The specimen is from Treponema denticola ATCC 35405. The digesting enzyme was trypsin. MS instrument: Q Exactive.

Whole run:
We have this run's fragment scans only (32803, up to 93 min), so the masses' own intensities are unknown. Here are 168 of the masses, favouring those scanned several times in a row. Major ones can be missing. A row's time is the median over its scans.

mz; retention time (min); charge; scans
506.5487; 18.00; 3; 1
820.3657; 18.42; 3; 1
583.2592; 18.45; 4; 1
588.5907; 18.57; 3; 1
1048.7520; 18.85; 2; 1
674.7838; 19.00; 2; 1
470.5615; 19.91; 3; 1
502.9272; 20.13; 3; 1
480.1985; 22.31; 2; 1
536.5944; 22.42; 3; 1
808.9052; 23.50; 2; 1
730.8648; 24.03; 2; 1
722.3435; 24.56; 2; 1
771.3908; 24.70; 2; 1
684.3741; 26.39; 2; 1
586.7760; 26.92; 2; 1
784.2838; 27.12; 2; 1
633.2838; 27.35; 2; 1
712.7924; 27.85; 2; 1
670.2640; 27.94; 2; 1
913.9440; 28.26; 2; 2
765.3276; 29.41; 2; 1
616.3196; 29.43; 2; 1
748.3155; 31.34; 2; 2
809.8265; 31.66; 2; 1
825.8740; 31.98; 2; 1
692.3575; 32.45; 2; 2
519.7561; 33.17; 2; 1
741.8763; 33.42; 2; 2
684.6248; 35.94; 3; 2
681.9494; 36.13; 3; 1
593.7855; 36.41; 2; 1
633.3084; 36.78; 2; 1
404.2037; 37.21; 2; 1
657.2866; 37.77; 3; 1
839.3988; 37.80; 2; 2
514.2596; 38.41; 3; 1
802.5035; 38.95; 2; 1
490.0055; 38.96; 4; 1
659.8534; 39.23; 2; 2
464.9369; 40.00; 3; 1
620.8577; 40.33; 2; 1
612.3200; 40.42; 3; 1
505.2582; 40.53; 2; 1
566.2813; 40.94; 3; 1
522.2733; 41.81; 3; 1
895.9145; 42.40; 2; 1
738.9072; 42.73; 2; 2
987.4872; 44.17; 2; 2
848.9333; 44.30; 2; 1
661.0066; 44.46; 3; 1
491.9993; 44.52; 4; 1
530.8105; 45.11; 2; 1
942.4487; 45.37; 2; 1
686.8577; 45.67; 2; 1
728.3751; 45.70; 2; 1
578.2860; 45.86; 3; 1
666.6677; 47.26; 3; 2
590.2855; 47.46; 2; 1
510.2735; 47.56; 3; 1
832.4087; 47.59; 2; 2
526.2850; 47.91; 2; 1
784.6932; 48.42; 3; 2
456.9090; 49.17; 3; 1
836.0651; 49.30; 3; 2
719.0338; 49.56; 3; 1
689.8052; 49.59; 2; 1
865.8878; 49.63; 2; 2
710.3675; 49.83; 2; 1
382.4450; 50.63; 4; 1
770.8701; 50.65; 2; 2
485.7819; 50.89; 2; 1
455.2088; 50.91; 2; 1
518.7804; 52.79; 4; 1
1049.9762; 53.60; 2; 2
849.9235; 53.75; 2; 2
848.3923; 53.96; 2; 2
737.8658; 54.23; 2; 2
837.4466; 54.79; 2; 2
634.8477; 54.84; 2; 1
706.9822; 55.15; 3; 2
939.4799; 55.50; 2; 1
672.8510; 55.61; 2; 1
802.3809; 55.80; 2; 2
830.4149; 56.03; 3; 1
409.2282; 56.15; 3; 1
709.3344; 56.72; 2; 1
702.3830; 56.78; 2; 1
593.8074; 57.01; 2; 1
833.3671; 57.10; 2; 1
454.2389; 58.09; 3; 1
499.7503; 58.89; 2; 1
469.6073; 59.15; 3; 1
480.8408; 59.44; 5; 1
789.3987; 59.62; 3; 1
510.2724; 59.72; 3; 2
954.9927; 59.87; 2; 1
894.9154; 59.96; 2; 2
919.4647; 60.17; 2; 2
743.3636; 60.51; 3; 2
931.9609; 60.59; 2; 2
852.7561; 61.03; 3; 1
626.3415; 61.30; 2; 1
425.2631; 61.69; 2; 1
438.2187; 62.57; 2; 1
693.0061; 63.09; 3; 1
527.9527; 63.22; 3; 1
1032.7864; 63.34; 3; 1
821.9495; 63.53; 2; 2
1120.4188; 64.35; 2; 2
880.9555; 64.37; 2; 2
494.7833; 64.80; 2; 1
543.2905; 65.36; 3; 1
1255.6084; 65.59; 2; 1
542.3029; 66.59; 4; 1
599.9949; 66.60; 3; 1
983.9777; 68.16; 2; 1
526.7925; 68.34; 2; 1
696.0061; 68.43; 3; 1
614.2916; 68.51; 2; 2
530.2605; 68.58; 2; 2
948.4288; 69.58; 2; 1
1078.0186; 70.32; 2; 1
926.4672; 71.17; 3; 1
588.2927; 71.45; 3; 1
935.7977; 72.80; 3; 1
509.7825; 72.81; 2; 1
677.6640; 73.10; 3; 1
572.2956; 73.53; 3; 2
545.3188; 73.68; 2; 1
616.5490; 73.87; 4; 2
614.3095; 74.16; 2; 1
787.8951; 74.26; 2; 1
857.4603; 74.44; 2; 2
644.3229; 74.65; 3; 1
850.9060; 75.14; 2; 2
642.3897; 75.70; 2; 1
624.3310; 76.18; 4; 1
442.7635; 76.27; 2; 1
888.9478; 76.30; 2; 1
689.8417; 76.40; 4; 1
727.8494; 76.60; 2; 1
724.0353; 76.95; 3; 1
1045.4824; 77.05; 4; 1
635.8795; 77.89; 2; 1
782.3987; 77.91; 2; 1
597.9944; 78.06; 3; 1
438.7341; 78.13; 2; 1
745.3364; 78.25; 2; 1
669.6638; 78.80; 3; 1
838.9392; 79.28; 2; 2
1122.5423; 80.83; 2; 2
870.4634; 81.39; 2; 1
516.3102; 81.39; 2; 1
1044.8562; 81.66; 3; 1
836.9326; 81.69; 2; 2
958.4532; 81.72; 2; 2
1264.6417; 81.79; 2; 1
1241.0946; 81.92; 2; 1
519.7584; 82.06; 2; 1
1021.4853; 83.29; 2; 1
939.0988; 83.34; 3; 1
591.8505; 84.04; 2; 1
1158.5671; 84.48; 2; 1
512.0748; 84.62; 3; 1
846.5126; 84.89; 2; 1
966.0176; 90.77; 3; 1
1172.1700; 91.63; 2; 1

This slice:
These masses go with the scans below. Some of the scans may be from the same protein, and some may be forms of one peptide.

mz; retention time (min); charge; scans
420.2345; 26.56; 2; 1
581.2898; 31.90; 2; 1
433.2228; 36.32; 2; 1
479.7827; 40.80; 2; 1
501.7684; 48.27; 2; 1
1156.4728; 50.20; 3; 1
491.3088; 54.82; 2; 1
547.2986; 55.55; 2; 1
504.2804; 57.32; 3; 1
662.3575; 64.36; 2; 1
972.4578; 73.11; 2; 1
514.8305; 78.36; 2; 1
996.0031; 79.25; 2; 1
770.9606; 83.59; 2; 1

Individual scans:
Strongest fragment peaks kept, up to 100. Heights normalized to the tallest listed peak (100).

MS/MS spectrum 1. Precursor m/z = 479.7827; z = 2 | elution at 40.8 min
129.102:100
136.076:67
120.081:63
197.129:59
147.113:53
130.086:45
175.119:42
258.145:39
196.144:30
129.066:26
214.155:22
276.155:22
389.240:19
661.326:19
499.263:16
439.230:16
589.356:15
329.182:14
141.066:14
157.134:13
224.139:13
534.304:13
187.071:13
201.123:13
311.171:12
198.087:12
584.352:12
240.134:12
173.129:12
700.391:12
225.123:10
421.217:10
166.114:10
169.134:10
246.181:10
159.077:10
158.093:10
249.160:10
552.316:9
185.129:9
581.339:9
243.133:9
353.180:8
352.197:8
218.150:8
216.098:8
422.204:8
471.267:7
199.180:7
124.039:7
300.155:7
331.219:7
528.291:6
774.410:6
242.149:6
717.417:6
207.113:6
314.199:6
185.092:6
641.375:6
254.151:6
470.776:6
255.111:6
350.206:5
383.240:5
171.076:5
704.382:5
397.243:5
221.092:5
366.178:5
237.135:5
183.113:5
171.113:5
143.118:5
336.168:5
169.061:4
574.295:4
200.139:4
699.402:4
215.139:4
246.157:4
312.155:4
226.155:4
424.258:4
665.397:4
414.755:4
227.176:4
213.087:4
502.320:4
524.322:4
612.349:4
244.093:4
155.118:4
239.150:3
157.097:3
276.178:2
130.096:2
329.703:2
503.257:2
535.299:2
Fragment matches: 147.113 y1 +K, 276.155 y2 +E, 389.240 y3 +I, 502.320 y4 +I, 589.356 y5 +S, 717.417 y6 +Q, 242.149 b2 +QI, 129.102 y1-H2O, 130.086 y1-NH3, 258.145 y2-H2O, 699.402 y6-H2O, 700.391 y6-NH3, 350.206 y6-H2O++, 224.139 b2-H2O, 225.123 b2-NH3, 352.197 b3-H2O, 353.180 b3-NH3, 439.230 b4-H2O, 552.316 b5-H2O, 665.397 b6-H2O, 214.155 a2, 470.776 parent-H2O++, 471.267 parent-NH3++, 311.171 internal IQS-H2O, 329.182 internal IQS
Top hit: QIQSIIEK
Confidence in the match: high
Not ruled out: none close

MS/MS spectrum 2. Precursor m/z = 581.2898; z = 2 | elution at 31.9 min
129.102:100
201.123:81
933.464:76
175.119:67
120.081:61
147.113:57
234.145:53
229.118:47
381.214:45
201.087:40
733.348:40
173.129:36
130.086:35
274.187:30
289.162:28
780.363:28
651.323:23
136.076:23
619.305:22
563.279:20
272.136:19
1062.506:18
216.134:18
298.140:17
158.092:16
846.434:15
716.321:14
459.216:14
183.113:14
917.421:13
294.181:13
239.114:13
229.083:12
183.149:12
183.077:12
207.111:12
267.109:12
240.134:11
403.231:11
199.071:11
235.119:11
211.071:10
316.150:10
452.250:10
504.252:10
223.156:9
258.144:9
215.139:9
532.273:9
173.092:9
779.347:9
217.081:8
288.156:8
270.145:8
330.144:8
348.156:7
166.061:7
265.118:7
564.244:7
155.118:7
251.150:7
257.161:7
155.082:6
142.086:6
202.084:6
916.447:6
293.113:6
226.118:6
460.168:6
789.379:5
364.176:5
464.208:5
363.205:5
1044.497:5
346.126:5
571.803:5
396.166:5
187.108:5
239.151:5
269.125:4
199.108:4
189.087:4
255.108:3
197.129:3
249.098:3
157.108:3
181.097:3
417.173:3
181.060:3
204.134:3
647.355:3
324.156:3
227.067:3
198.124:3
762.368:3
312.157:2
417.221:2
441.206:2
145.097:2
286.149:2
Fragment matches: 175.119 y1 +R, 274.187 y2 +V, 403.231 y3 +E, 532.273 y4 +E, 619.305 y5 +S, 733.348 y6 +N, 846.434 y7 +L, 933.464 y8 +S, 1062.506 y9 +E, 229.118 b2 +VE, 316.150 b3 +S, 157.108 y1-H2O, 158.092 y1-NH3, 257.161 y2-NH3, 716.321 y6-NH3, 1044.497 y9-H2O, 298.140 b3-H2O, 201.123 a2, 288.156 a3, 346.126 internal SEE, 460.168 internal NSEE
Top hit: VESLNSEEVR
Confidence in the match: high
Not ruled out: none close

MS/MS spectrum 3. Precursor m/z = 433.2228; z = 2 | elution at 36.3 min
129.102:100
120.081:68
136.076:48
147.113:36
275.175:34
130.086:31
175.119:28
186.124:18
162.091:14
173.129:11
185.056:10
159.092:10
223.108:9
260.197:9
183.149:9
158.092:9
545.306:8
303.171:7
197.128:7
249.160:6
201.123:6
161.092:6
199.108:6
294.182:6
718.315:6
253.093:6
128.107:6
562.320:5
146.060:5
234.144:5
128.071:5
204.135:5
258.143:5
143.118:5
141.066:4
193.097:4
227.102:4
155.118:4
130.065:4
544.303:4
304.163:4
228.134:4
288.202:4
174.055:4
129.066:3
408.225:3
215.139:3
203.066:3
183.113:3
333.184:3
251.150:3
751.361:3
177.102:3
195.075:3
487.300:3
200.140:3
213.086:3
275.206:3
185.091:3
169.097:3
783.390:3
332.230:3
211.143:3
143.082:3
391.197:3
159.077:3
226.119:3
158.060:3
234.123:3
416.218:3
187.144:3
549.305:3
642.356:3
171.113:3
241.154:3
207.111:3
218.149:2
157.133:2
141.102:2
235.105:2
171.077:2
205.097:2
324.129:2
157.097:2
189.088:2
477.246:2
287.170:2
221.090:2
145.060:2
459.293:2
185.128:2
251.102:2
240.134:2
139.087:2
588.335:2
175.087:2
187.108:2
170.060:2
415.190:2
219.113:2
Fragment matches: no ion series assigned
Top hit: no confident match

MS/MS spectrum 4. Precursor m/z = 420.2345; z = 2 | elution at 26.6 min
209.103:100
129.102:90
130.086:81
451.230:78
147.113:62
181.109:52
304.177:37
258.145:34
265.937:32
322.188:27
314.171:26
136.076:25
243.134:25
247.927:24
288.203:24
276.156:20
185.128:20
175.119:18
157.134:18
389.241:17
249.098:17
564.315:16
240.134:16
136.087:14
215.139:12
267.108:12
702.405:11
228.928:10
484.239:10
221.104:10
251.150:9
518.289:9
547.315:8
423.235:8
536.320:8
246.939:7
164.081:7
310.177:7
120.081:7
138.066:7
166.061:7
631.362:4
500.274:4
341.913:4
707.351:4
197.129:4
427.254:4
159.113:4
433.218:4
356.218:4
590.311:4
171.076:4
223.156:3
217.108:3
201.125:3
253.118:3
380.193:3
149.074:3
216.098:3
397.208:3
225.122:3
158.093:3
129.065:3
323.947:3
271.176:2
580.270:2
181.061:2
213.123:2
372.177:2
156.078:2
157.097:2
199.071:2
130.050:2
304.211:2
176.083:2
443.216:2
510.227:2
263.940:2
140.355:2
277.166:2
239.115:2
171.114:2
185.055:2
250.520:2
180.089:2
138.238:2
Fragment matches: 147.113 y1 +K, 276.156 y2 +E, 389.241 y3 +L, 631.362 y5 +IE, 702.405 y6 +A, 209.103 b2 +HA, 322.188 b3 +I, 451.230 b4 +E, 564.315 b5 +L, 129.102 y1-H2O, 130.086 y1-NH3, 258.145 y2-H2O, 500.274 y4-H2O, 304.177 b3-H2O, 433.218 b4-H2O, 181.109 a2, 423.235 a4, 536.320 a5, 157.134 internal AI-CO, 185.128 internal AI, 215.139 internal IE-CO, 225.122 internal IE-H2O, 243.134 internal IE, 314.171 internal AIE, 356.218 internal IEL, 372.177 internal ELE, 427.254 internal AIEL
Top hit: HAIELEK
Confidence in the match: high
Not ruled out: none close

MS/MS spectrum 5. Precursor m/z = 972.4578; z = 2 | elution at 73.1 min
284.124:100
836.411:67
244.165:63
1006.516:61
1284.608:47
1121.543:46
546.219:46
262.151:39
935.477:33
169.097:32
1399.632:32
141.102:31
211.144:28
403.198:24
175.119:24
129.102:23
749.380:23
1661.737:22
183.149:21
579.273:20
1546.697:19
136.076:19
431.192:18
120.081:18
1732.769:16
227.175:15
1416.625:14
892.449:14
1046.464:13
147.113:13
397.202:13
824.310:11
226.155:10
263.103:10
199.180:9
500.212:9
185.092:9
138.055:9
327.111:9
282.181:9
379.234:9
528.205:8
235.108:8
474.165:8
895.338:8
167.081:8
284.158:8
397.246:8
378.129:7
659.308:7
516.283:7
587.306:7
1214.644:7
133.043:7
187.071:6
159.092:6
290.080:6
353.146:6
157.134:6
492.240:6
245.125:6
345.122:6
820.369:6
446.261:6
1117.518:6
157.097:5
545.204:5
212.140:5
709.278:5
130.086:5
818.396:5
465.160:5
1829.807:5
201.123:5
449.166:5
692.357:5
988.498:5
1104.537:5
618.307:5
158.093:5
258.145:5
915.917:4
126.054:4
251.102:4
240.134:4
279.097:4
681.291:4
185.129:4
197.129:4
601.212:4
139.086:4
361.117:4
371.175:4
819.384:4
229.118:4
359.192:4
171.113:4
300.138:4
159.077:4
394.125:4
Fragment matches: 175.119 y1 +R, 262.151 y2 +S, 492.240 y4 +TE, 579.273 y5 +S, 692.357 y6 +L, 749.380 y7 +G, 836.411 y8 +S, 935.477 y9 +V, 1006.516 y10 +A, 1121.543 y11 +D, 1284.608 y12 +Y, 1399.632 y13 +D, 1546.697 y14 +F, 1661.737 y15 +D, 1732.769 y16 +A, 1829.807 y17 +P, 211.144 b2 +IP, 282.181 b3 +A, 659.308 b6 +DFD, 158.093 y1-NH3, 245.125 y2-NH3, 818.396 y8-H2O, 819.384 y8-NH3, 988.498 y10-H2O, 183.149 a2, 141.102 internal PA-CO, 159.077 internal AD-CO, 169.097 internal PA, 171.113 internal AV, 187.071 internal AD, 201.123 internal LS, 235.108 internal DF-CO, 240.134 internal AVS-H2O, 251.102 internal DY-CO, 258.145 internal AVS, 263.103 internal DF, 279.097 internal DY, 284.124 internal PAD, 359.192 internal GLST, 378.129 internal DFD, 394.125 internal DYD, 431.192 internal PADF, 449.166 internal ADFD, 465.160 internal DYDA, 546.219 internal PADFD, 709.278 internal PADFDY, 120.081 imm F, 136.076 imm Y
Top hit: IPADFDYDAVSGLSTESR as its M+1 isotope
Confidence in the match: high
Not ruled out: none close

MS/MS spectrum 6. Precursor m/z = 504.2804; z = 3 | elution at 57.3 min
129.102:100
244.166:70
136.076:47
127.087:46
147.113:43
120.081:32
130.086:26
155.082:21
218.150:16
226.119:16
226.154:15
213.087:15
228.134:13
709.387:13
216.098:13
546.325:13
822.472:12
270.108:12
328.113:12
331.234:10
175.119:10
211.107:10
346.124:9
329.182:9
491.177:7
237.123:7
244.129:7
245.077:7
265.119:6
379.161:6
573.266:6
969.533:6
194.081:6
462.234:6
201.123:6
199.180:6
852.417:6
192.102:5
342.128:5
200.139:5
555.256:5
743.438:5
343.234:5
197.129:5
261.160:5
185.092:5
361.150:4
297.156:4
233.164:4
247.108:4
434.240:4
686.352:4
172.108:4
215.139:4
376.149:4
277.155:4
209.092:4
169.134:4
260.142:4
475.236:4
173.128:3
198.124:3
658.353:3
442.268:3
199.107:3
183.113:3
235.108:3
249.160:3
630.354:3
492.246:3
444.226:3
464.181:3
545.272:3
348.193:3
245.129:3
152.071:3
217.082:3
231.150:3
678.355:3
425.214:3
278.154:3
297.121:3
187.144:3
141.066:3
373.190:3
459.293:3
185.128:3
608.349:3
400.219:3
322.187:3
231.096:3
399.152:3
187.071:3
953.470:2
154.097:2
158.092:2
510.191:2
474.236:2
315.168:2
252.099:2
Fragment matches: 147.113 y1 +K, 218.150 y2 +A, 331.234 y3 +L, 459.293 y4 +Q, 546.325 y5 +S, 709.387 y6 +Y, 822.472 y7 +L, 969.533 y8 +F, 228.134 b2 +VQ, 129.102 y1-H2O, 130.086 y1-NH3, 201.123 y2-NH3, 442.268 y4-NH3, 211.107 b2-NH3, 200.139 a2, 315.168 internal ADK, 329.182 internal SQL, 361.150 internal YSQ-H2O, 379.161 internal YSQ, 400.219 internal SQLA, 462.234 internal ADKF, 492.246 internal LYSQ, 120.081 imm F, 136.076 imm Y
Top hit: VQADKFLYSQLAK
Confidence in the match: high
Not ruled out: none close

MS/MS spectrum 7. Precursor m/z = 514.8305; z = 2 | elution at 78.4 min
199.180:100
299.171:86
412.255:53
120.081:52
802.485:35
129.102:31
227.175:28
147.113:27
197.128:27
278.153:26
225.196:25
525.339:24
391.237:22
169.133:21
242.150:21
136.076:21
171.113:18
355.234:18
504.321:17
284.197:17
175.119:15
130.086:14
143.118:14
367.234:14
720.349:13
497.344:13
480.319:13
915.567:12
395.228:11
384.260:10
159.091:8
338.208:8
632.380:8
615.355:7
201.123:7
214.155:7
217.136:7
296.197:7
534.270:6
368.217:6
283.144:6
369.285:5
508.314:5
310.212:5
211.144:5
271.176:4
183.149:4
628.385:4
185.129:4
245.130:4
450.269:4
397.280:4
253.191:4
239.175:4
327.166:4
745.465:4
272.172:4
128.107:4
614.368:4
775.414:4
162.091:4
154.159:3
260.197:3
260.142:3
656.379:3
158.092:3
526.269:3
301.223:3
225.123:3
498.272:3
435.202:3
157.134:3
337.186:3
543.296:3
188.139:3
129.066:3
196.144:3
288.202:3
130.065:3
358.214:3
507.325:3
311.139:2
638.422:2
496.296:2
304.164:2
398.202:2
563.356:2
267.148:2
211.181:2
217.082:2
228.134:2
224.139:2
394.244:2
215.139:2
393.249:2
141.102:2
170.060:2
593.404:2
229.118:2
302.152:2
Fragment matches: 147.113 y1 +K, 278.153 y2 +M, 391.237 y3 +L, 504.321 y4 +L, 632.380 y5 +Q, 745.465 y6 +L, 802.485 y7 +G, 915.567 y8 +L, 227.175 b2 +IL, 284.197 b3 +G, 397.280 b4 +L, 525.339 b5 +Q, 638.422 b6 +L, 129.102 y1-H2O, 130.086 y1-NH3, 260.142 y2-H2O, 615.355 y5-NH3, 507.325 b5-H2O, 508.314 b5-NH3, 199.180 a2, 369.285 a4, 497.344 a5, 299.171 internal GLQ, 355.234 internal LQL, 358.214 internal LLM, 412.255 internal LGLQ
Top hit: ILGLQLLMK
Confidence in the match: high
Not ruled out: none close

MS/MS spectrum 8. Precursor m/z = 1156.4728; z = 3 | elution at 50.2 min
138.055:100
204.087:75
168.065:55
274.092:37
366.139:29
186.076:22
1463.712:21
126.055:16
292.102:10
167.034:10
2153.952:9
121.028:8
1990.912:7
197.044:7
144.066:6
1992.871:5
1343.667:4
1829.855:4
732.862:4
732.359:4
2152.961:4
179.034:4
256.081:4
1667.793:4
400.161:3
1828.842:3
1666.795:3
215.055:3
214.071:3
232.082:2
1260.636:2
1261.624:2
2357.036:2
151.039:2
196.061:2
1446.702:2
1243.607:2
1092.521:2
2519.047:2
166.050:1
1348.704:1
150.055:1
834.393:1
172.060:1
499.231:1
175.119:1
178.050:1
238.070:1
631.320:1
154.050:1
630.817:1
Fragment matches: no ion series assigned
Top hit: unassigned

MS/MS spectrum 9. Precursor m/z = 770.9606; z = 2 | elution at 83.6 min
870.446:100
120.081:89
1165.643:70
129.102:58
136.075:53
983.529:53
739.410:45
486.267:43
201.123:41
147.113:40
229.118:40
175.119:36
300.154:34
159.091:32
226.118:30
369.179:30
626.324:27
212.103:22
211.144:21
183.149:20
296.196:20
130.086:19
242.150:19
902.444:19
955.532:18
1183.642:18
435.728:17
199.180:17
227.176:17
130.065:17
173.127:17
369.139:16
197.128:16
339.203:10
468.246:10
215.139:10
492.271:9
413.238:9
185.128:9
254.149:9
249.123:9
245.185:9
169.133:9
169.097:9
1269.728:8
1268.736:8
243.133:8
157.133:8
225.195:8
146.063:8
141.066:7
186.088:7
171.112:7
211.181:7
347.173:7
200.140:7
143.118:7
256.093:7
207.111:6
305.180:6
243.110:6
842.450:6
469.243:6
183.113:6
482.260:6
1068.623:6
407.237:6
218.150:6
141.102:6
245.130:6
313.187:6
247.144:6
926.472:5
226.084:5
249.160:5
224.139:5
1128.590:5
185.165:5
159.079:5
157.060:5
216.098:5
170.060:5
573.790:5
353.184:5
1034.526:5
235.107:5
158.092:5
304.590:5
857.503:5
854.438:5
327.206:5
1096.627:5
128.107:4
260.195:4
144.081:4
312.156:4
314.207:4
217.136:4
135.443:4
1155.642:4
Fragment matches: 245.185 y2 +LL, 171.112 b2 +GI, 626.324 b6, 739.410 b7 +I, 870.446 b8 +M, 435.728 b8++, 983.529 b9 +L, 492.271 b9++, 1096.627 b10 +L, 1183.642 b11 +S, 227.176 y2-H2O, 407.237 b4-NH3, 1165.643 b11-H2O, 143.118 a2, 842.450 a8, 955.532 a9, 1068.623 a10, 296.196 internal LLS-H2O, 314.207 internal LLS
Top hit: GIRPSDIMLLSILL
Confidence in the match: high
Not ruled out: none close

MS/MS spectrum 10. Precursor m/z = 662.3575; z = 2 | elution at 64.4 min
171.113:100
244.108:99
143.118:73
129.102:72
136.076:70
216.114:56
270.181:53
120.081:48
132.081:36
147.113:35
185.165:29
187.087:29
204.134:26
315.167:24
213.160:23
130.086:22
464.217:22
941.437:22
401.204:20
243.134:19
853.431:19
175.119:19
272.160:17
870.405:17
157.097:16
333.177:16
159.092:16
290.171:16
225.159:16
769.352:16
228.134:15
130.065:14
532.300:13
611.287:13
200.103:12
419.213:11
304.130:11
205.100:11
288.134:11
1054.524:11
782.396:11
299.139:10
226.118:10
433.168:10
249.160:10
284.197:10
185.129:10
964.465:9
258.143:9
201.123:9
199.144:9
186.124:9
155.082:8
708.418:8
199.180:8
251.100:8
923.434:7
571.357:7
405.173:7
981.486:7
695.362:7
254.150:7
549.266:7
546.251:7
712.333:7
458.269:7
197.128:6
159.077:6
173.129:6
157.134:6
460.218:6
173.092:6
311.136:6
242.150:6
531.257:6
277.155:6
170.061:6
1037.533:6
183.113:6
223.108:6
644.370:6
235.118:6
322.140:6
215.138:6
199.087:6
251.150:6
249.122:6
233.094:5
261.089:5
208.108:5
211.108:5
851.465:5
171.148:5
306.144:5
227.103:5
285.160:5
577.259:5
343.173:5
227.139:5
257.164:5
Fragment matches: 147.113 y1 +K, 204.134 y2 +G, 333.177 y3 +E, 464.217 y4 +M, 611.287 y5 +F, 712.333 y6 +T, 769.352 y7 +G, 870.405 y8 +T, 941.437 y9 +A, 1054.524 y10 +L, 171.113 b2 +AV, 270.181 b3 +V, 129.102 y1-H2O, 130.086 y1-NH3, 186.124 y2-H2O, 315.167 y3-H2O, 923.434 y9-H2O, 143.118 a2, 284.197 internal VLA, 288.134 internal GTF-H2O, 306.144 internal GTF, 120.081 imm F
Top hit: AVVLATGTFMEGK
Confidence in the match: fairly high
Not ruled out: none close

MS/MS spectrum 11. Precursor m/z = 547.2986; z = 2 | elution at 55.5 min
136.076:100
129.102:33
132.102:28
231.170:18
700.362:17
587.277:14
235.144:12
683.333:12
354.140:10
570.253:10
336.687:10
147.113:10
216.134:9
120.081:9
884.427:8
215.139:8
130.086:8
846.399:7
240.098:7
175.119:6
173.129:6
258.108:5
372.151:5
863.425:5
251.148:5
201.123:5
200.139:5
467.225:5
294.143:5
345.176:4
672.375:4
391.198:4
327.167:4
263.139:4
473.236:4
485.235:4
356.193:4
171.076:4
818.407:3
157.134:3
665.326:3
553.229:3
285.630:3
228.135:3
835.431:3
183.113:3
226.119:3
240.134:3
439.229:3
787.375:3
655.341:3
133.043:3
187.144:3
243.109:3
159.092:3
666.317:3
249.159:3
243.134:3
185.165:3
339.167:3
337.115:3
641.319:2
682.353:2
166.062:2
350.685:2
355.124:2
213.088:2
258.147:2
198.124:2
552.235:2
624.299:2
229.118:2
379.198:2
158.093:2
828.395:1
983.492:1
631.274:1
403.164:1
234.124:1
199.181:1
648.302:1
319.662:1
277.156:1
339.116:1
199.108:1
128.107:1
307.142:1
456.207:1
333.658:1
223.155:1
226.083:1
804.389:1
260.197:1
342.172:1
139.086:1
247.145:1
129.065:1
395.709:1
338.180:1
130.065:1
Fragment matches: 132.102 y1 +L, 231.170 y2 +V, 216.134 b2 +SK, 345.176 b3 +E, 473.236 b4 +Q, 587.277 b5 +N, 294.143 b5++, 700.362 b6 +L, 350.685 b6++, 863.425 b7 +Y, 198.124 b2-H2O, 199.108 b2-NH3, 327.167 b3-H2O, 456.207 b4-NH3, 570.253 b5-NH3, 285.630 b5-NH3++, 682.353 b6-H2O, 683.333 b6-NH3, 342.172 b6-NH3++, 846.399 b7-NH3, 835.431 a7, 200.139 internal NL-CO, 228.135 internal NL, 235.144 internal YV-CO, 240.098 internal EQ-H2O, 240.134 internal KE-H2O, 243.109 internal QN, 249.159 internal LY-CO, 258.108 internal EQ, 258.147 internal KE, 263.139 internal YV, 277.156 internal LY, 354.140 internal EQN-H2O, 356.193 internal QNL, 372.151 internal EQN, 391.198 internal NLY, 485.235 internal EQNL, 136.076 imm Y
Top hit: SKEQNLYVL
Confidence in the match: high
Not ruled out: none close

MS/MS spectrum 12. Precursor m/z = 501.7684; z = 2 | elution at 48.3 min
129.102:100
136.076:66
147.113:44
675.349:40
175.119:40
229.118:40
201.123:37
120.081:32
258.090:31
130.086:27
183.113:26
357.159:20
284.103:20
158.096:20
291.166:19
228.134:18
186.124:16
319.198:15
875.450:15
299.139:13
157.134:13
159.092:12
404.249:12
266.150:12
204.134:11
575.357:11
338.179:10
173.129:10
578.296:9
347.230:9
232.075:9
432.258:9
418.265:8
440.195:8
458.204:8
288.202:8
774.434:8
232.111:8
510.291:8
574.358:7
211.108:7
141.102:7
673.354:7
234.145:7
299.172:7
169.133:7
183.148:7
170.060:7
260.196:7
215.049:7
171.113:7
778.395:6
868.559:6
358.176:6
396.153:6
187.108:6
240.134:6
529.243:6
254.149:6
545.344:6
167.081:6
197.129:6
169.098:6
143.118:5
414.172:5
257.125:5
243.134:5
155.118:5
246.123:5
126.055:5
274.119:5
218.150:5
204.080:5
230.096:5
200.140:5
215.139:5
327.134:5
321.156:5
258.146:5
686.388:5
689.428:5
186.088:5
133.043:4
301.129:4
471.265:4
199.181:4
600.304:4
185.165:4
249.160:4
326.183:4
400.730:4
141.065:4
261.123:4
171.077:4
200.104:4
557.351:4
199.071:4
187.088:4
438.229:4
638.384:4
Fragment matches: 147.113 y1 +K, 218.150 y2 +A, 319.198 y3 +T, 418.265 y4 +V, 578.296 y5 +C[Carbamidomethyl], 675.349 y6 +P, 338.179 y6++, 229.118 b2 +ID, 129.102 y1-H2O, 130.086 y1-NH3, 200.140 y2-H2O, 211.108 b2-H2O, 201.123 a2, 357.159 internal VPC[Carbamidomethyl], 458.204 internal PC[Carbamidomethyl]VT, 529.243 internal PC[Carbamidomethyl]VTA, 133.043 imm C(cam)
Top hit: IDVPC[Carbamidomethyl]VTAK
Confidence in the match: high
Not ruled out: none close

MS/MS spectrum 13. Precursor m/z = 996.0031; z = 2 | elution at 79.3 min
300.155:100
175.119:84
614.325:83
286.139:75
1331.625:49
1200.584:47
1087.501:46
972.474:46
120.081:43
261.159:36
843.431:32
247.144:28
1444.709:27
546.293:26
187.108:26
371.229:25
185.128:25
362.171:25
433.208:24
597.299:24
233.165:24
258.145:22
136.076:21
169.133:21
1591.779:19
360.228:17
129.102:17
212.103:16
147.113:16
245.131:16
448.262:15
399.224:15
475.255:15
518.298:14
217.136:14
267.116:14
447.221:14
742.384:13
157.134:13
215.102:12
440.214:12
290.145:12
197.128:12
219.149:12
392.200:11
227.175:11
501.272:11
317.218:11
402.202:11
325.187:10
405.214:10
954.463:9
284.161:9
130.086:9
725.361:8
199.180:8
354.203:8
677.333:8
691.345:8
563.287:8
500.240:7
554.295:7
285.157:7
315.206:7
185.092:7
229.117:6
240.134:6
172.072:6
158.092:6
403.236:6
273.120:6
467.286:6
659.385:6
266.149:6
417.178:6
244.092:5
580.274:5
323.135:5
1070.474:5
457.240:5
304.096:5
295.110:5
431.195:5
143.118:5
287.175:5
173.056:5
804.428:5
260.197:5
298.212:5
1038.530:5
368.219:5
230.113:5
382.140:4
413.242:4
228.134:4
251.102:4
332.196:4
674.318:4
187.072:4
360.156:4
Fragment matches: 175.119 y1 +R, 290.145 y2 +D, 614.325 y5 +PNL, 742.384 y6 +Q, 843.431 y7 +T, 972.474 y8 +E, 1087.501 y9 +D, 1200.584 y10 +L, 1331.625 y11 +M, 1444.709 y12 +L, 1591.779 y13 +F, 185.128 b2 +IA, 300.155 b3 +D, 399.224 b4 +V, 546.293 b5 +F, 158.092 y1-NH3, 273.120 y2-NH3, 597.299 y5-NH3, 725.361 y6-NH3, 954.463 y8-H2O, 1070.474 y9-NH3, 157.134 a2, 371.229 a4, 518.298 a5, 187.072 internal AD, 187.108 internal DV-CO, 212.103 internal PN, 215.102 internal DV, 217.136 internal LM-CO, 219.149 internal VF-CO, 228.134 internal NL, 229.117 internal LD, 230.113 internal TQ, 233.165 internal FL-CO, 245.131 internal LM, 247.144 internal VF, 261.159 internal FL, 286.139 internal ADV, 325.187 internal PNL, 360.156 internal MLD, 360.228 internal VFL, 362.171 internal DVF, 392.200 internal FLM, 433.208 internal ADVF, 440.214 internal PNLD, 475.255 internal DVFL, 120.081 imm F
Top hit: IADVFLMLDETQPNLDR as its M+1 isotope
Confidence in the match: high
Not ruled out: none close

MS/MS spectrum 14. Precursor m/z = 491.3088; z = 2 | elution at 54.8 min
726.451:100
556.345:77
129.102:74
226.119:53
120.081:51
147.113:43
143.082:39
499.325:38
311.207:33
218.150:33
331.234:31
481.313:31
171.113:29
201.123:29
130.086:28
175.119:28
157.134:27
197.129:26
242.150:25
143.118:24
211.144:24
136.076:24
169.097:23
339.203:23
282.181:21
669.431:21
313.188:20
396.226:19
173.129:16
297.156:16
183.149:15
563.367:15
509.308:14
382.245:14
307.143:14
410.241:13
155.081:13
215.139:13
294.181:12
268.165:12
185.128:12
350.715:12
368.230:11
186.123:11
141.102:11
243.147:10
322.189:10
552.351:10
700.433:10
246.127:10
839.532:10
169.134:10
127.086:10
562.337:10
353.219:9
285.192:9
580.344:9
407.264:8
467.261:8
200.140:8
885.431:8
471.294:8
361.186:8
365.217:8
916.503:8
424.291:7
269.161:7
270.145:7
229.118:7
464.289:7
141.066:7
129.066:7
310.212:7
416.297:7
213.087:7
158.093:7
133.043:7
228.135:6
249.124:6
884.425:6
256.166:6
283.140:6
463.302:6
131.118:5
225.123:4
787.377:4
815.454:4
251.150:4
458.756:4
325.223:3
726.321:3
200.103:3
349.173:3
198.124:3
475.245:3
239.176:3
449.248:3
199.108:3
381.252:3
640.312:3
Fragment matches: 147.113 y1 +K, 218.150 y2 +A, 331.234 y3 +L, 499.325 y5 +PA, 556.345 y6 +G, 669.431 y7 +L, 726.451 y8 +G, 839.532 y9 +I, 143.082 b2 +AA, 256.166 b3 +I, 313.188 b4 +G, 580.344 b7 +LGP, 129.102 y1-H2O, 130.086 y1-NH3, 200.140 y2-H2O, 201.123 y2-NH3, 562.337 b7-H2O, 285.192 a4, 552.351 a7, 226.119 internal GPA, 228.135 internal GLG, 242.150 internal AIG, 268.165 internal LGP, 282.181 internal PAL, 339.203 internal LGPA, 353.219 internal PALA
Top hit: AAIGLGPALAK
Confidence in the match: high
Not ruled out: none close

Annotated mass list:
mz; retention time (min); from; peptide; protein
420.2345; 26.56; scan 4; HAIELEK; mnmG
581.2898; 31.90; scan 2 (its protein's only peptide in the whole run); VESLNSEEVR; acyP (rests on one peptide)
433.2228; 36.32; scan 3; not assigned; -
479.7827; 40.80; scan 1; QIQSIIEK; Nitroimidazole resistance protein, putative (Q73JK1)
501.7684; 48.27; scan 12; IDVPC[Carbamidomethyl]VTAK; Nitroimidazole resistance protein, putative (Q73JK1)
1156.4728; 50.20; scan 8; not assigned; -
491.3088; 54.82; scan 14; AAIGLGPALAK; mnmG
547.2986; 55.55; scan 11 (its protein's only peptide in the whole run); SKEQNLYVL; Cyclic nucleotide-binding protein (Q73JF9) (rests on one peptide)
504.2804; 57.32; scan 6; VQADKFLYSQLAK; mnmG
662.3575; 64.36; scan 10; AVVLATGTFMEGK; mnmG
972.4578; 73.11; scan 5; IPADFDYDAVSGLSTESR as its M+1 isotope; mnmG
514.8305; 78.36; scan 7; ILGLQLLMK; Nitroimidazole resistance protein, putative (Q73JK1)
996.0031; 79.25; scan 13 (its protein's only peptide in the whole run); IADVFLMLDETQPNLDR as its M+1 isotope; Cyclic nucleotide-binding protein (Q73JF9) (rests on one peptide)
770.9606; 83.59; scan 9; GIRPSDIMLLSILL; mnmG

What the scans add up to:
- Scans 1, 7 and 12: 3 peptides of Nitroimidazole resistance protein, putative (TDE_2417, Q73JK1). These scans cover residues 13-20, 115-123 and 145-153 of its 158 residues.
- Scans 4, 5, 6, 9, 10 and 14: 6 peptides of tRNA uridine 5-carboxymethylaminomethyl modification enzyme MnmG (mnmG, Q73PH1). These scans cover residues 97-116, 159-171, 188-198, 579-596 and 615-628 of its 628 residues.
- Scans 11 and 13: 2 peptides of Cyclic nucleotide-binding protein (TDE_2616, Q73JF9). These scans cover residues 133-149 and 211-219 of its 219 residues.